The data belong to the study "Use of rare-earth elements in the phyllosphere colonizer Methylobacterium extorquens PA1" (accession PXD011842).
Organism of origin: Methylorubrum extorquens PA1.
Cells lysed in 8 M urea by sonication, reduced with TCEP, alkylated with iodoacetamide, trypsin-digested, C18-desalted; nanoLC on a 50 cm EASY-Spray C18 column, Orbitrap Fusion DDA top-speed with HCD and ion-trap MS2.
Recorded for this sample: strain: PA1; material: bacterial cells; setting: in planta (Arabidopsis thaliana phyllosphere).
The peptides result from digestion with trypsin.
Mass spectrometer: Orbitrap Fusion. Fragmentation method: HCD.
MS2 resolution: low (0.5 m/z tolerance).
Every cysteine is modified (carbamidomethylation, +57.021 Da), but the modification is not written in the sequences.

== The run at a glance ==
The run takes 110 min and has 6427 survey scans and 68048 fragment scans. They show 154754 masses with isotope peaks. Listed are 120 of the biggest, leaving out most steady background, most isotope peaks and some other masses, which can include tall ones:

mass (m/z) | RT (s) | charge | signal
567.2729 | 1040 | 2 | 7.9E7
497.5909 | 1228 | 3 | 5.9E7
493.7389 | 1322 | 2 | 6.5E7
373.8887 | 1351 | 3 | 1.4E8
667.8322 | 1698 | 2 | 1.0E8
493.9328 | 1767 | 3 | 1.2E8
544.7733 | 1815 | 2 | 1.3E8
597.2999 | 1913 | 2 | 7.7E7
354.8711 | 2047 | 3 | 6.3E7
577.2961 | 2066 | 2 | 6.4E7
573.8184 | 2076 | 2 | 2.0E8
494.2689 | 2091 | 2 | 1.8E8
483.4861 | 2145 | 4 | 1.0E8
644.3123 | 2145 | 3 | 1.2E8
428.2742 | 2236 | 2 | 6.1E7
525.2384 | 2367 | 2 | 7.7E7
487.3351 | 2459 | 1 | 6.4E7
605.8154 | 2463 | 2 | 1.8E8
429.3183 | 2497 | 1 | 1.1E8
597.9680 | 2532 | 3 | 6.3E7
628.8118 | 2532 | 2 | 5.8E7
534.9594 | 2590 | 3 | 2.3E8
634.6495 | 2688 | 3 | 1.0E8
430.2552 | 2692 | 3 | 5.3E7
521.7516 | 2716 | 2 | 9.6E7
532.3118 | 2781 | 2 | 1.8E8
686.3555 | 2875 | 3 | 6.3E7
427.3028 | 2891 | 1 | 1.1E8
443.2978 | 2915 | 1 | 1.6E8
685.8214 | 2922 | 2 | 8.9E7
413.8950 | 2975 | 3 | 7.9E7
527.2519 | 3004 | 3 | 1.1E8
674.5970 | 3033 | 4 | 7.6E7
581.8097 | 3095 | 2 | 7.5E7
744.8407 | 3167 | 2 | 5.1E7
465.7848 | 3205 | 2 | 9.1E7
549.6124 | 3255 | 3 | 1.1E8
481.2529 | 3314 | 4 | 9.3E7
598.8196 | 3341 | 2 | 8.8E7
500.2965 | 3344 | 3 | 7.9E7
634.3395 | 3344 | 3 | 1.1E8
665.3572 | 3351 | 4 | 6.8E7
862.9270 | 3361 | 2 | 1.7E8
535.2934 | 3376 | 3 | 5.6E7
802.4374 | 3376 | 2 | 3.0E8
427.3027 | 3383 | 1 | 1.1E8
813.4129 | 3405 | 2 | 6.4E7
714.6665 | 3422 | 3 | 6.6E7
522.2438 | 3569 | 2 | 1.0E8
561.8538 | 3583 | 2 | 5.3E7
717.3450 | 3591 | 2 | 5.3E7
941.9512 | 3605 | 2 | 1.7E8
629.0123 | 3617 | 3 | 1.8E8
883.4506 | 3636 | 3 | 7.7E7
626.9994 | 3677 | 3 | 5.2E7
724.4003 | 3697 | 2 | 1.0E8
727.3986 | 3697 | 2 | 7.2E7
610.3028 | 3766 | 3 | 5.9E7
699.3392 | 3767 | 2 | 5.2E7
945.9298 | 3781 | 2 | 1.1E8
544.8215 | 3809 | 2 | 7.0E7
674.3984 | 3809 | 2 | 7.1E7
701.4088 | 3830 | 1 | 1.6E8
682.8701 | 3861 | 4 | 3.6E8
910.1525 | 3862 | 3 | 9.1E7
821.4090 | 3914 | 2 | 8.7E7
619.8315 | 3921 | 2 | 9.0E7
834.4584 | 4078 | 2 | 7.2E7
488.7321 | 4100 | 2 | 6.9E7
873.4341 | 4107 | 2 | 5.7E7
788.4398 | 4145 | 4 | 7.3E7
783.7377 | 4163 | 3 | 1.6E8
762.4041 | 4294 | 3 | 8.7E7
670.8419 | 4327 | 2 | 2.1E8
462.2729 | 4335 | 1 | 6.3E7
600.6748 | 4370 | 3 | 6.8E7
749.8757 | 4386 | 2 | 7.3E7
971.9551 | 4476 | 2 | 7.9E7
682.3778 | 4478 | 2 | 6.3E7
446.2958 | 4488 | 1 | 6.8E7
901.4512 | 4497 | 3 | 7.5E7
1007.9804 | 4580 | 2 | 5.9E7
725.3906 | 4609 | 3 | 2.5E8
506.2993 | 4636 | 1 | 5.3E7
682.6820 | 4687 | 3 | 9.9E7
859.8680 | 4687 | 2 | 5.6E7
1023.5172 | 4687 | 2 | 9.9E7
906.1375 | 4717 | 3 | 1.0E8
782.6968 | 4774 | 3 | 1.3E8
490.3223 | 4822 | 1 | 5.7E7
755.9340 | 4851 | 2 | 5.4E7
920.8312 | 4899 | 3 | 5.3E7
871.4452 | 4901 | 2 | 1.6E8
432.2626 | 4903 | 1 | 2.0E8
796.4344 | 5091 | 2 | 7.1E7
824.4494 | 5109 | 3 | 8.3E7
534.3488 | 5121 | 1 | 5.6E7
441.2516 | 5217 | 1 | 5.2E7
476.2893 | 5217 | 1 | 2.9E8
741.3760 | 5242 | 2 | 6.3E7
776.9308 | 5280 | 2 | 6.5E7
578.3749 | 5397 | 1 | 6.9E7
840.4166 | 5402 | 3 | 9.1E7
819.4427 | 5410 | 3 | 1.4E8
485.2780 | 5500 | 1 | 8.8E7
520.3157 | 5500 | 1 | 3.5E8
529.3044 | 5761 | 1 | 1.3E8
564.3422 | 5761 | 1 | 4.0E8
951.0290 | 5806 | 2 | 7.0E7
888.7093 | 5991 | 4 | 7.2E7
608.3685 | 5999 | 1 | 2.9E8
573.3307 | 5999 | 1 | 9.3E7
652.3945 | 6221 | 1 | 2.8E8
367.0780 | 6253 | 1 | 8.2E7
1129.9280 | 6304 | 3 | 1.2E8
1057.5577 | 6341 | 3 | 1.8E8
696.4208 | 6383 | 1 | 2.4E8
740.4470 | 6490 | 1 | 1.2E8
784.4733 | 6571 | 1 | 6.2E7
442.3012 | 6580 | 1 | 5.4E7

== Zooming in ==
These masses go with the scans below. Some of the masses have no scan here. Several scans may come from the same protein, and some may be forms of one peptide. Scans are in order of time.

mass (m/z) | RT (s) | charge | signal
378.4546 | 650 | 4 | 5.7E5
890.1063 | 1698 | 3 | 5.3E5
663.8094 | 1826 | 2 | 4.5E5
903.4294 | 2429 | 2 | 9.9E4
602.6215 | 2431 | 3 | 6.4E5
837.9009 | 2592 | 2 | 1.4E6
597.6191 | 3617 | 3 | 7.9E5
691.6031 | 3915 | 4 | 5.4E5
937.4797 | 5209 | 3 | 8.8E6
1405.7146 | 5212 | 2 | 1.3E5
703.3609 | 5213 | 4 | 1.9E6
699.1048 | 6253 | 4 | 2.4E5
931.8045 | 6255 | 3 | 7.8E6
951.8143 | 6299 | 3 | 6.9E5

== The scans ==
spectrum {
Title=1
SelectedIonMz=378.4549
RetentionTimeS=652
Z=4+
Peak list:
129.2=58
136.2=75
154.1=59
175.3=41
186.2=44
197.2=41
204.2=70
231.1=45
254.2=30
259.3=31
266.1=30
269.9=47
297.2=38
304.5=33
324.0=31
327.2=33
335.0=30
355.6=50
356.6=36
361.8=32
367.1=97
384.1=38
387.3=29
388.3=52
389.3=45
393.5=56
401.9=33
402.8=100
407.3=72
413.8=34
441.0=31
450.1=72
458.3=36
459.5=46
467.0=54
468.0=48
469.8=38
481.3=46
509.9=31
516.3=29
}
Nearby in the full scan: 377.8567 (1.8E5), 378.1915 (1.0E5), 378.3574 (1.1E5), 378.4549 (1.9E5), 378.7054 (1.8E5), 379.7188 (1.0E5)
Ranked matches: unassigned

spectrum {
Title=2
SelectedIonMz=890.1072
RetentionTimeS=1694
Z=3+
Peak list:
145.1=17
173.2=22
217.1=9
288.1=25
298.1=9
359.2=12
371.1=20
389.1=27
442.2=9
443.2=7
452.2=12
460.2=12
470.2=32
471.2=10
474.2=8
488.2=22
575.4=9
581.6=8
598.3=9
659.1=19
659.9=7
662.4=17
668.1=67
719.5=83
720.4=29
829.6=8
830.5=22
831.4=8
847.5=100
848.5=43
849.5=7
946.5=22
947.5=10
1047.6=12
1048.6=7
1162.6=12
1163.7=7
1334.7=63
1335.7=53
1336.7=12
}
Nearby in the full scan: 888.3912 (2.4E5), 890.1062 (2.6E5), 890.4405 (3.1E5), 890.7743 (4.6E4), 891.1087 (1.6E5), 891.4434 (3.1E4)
Ranked matches: unassigned

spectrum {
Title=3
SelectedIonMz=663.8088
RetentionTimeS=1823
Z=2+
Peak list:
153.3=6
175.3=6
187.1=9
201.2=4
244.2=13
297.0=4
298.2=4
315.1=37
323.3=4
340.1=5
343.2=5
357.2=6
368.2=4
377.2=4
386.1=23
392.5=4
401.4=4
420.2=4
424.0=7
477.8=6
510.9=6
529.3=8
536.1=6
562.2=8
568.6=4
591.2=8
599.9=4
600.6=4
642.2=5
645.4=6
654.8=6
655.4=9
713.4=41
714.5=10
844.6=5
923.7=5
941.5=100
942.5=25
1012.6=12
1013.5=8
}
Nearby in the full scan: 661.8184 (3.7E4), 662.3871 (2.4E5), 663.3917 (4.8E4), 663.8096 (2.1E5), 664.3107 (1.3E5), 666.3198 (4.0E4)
Ranked matches:
* ADQAPMPSPAEGR	high, 99%
Marked peaks: {"y1+": 175.3, "b2+": 187.1, "b3+": 315.1, "y3-H2O+": 343.2, "y7++": 357.2, "b4-H2O+": 368.2, "b4+": 386.1, "y5+": 529.3, "y7+": 713.4, "y7+ M+1": 714.5, "y8+": 844.6, "y9+": 941.5, "y9+ M+1": 942.5, "y10+": 1012.6, "y10+ M+1": 1013.5}

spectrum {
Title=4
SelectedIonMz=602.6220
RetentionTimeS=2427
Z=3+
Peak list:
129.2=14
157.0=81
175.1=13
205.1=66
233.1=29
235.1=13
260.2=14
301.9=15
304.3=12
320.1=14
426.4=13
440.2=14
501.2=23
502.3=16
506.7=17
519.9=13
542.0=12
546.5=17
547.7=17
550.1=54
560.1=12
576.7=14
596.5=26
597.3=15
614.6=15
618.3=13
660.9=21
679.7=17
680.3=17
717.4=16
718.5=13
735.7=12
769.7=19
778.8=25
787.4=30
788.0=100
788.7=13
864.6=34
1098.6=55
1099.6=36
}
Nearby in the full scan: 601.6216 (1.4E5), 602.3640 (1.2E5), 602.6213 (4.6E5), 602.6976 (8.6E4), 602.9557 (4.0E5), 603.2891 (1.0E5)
Ranked matches:
* TMSESATPHFVQVSER	high, 99%
Marked peaks: {"y1-H2O+": 157.0, "y1+": 175.1, "a2+": 205.1, "b2+": 233.1, "y2+": 304.3, "b3+": 320.1, "y8++": 501.2, "y9++": 550.1, "y5+": 618.3, "y12++": 679.7, "a7+": 680.3, "y6+": 717.4, "y14++ or b8-H2O+": 787.4, "y7+": 864.6, "y9+": 1098.6, "y9+ M+1": 1099.6}

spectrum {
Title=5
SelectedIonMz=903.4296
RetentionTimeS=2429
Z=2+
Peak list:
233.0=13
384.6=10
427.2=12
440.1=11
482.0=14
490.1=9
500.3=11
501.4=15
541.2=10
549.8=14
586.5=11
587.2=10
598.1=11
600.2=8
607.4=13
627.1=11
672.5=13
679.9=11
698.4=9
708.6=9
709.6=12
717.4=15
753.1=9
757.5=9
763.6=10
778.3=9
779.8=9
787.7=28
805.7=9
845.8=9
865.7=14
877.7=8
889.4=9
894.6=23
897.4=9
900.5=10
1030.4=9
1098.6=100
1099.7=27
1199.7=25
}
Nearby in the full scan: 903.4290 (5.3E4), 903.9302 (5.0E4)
The same neutral mass as scan 4, in a different charge state and at about the same time. The peaks in common include that scan's b2+, y6+, y8++, y9+ and y9++.
Ranked matches:
* TMSESATPHFVQVSER	fairly high, 90%
Marked peaks: {"b2+": 233.0, "y8++": 501.4, "y9++": 549.8, "b6+": 607.4, "y6+": 717.4, "y14++": 787.7, "p-H2O++": 894.6, "y9+": 1098.6, "y9+ M+1": 1099.7, "y10+": 1199.7}

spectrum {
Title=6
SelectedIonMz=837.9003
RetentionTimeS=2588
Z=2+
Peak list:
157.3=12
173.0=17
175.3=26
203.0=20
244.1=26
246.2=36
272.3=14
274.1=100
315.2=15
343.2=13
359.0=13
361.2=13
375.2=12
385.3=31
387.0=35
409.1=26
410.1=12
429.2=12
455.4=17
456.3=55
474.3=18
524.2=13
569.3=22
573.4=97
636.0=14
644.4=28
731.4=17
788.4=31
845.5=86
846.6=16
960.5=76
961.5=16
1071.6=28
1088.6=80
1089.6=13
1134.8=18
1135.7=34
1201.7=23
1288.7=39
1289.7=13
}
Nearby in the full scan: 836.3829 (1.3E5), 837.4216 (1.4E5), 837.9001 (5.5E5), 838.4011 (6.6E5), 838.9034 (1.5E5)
Ranked matches:
* SDALSLQDGGSAPTEAR	high, 99%
Marked peaks: {"y1+": 175.3, "b2+": 203.0, "y2+ or a3+": 246.2, "b3+": 274.1, "y3+": 375.2, "b5-H2O+": 456.3, "b5+": 474.3, "b6-H2O+": 569.3, "y5+": 573.4, "y13-H2O++": 636.0, "y6+": 644.4, "y7+": 731.4, "y8+": 788.4, "y9+": 845.5, "y9+ M+1": 846.6, "y10+": 960.5, "y10+ M+1": 961.5, "y11-NH3+": 1071.6, "y11+": 1088.6, "y11+ M+1": 1089.6, "y12+": 1201.7, "y13+": 1288.7, "y13+ M+1": 1289.7}

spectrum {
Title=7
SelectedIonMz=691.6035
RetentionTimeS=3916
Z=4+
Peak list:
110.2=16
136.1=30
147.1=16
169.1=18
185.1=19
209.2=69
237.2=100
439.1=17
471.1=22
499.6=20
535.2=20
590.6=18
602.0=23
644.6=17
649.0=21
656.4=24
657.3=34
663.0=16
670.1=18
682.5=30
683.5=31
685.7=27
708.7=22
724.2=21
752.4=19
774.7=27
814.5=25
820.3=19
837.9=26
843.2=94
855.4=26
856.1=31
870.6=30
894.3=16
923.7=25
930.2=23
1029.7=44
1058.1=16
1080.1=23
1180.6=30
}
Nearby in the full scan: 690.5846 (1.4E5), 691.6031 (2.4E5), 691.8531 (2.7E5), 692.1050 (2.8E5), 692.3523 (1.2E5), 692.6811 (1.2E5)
Ranked matches:
* HVPAEATPNLRNDMYLASDAIHSLK	fairly high, 90%
Marked peaks: {"imm Y": 136.1, "y1+": 147.1, "a2+": 209.2, "b2+": 237.2, "b13++": 708.7, "y23+++": 843.2, "b15++": 855.4, "y8+": 870.6, "y18++": 1029.7, "y19++": 1080.1, "y21++": 1180.6}

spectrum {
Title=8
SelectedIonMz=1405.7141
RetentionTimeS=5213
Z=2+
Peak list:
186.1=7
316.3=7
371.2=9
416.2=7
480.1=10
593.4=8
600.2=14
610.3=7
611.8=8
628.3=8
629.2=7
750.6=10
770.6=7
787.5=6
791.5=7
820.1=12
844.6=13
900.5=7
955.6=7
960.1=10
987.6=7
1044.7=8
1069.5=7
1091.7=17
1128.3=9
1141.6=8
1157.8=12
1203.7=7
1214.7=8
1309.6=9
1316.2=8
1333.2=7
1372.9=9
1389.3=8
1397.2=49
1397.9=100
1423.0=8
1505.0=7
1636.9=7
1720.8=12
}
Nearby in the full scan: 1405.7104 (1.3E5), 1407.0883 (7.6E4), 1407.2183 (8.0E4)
Ranked matches:
* QAVSEIYKGDEFASQLAEGLQQVATK	fairly high, 90%
Marked peaks: {"b6-H2O+": 610.3, "y7-NH3+": 770.6, "b7+": 791.5, "y8+": 844.6, "y9-H2O+": 955.6, "y10+": 1044.7, "b10+": 1091.7, "y11+": 1157.8, "b11-NH3+": 1203.7, "y13+": 1372.9, "p-H2O++": 1397.2, "b15-NH3+": 1636.9}

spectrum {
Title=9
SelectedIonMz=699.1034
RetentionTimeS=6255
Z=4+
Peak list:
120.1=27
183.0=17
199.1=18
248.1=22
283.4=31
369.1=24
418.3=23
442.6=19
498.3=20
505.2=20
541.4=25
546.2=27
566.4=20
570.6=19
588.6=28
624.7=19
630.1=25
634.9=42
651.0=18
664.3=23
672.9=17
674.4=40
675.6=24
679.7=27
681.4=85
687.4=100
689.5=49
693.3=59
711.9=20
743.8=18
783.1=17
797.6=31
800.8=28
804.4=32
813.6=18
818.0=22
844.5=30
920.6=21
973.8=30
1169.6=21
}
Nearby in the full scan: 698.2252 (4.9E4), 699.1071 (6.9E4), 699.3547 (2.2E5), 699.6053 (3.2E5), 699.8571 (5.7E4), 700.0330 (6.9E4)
Ranked matches:
* (pyro)-QAVSEIYKGDEFASQLAEGLQQVATK	fairly high, 90%
Marked peaks: {"imm F": 120.1, "b2+": 183.0, "y2+": 248.1, "b4+": 369.1, "y4+": 418.3, "b5+": 498.3, "y5+": 546.2, "y6+": 674.4, "y8+": 844.5, "y9+": 973.8}

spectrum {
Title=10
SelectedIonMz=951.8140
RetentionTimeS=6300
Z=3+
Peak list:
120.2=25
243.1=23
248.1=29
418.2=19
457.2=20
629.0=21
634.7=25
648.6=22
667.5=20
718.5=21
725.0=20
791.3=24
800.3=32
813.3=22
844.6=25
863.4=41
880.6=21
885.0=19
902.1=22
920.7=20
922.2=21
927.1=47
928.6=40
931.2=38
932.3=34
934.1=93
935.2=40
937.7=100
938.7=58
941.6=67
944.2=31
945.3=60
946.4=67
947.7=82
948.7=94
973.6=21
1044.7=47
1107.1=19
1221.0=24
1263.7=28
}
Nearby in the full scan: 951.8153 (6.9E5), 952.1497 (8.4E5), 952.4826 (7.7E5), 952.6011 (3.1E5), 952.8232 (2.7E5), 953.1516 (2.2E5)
Ranked matches:
* (carb)-QAVSEIYKGDEFASQLAEGLQQVATK	very low, 25%
* QAVSEIYK(carb)GDEFASQLAEGLQQVATK	very low, 10%
The site of the modification is ambiguous.
Marked peaks (first sequence): {"imm F": 120.2, "b2+": 243.1, "y2+": 248.1, "y4+": 418.2, "y8+": 844.6, "y9+": 973.6, "y10+": 1044.7, "b11+": 1263.7}

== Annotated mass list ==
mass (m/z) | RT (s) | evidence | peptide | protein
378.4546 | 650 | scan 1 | unknown | -
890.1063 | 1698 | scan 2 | unknown | -
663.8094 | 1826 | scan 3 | ADQAPMPSPAEGR | Phosphate transporter (A0A1S1NWF5)
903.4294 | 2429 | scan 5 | TMSESATPHFVQVSER | Phosphate transporter (A0A1S1NWF5)
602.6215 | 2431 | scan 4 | TMSESATPHFVQVSER | Phosphate transporter (A0A1S1NWF5)
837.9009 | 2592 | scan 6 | SDALSLQDGGSAPTEAR | Phosphate transporter (A0A1S1NWF5)
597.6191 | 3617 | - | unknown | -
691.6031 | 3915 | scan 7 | HVPAEATPNLRNDMYLASDAIHSLK | Phosphate transporter (A0A1S1NWF5)
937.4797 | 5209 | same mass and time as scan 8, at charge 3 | QAVSEIYKGDEFASQLAEGLQQVATK | Ferritin-like domain-containing protein (A0A1P8QJF5)
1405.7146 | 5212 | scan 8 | QAVSEIYKGDEFASQLAEGLQQVATK | Ferritin-like domain-containing protein (A0A1P8QJF5)
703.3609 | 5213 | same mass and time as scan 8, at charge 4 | QAVSEIYKGDEFASQLAEGLQQVATK | Ferritin-like domain-containing protein (A0A1P8QJF5)
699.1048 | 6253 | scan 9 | (pyro)-QAVSEIYKGDEFASQLAEGLQQVATK | Ferritin-like domain-containing protein (A0A1P8QJF5)
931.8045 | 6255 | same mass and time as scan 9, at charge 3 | (pyro)-QAVSEIYKGDEFASQLAEGLQQVATK | Ferritin-like domain-containing protein (A0A1P8QJF5)
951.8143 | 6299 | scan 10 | (carb)-QAVSEIYKGDEFASQLAEGLQQVATK (only a guess) | Ferritin-like domain-containing protein (A0A1P8QJF5), if the peptide is right

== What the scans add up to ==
- Scans 3, 4, 5, 6 and 7: 4 peptides of Phosphate transporter (BK022_21985, A0A1S1NWF5, Methylorubrum extorquens). These scans cover residues 2-18, 301-316, 325-337 and 377-401 of its 546 residues.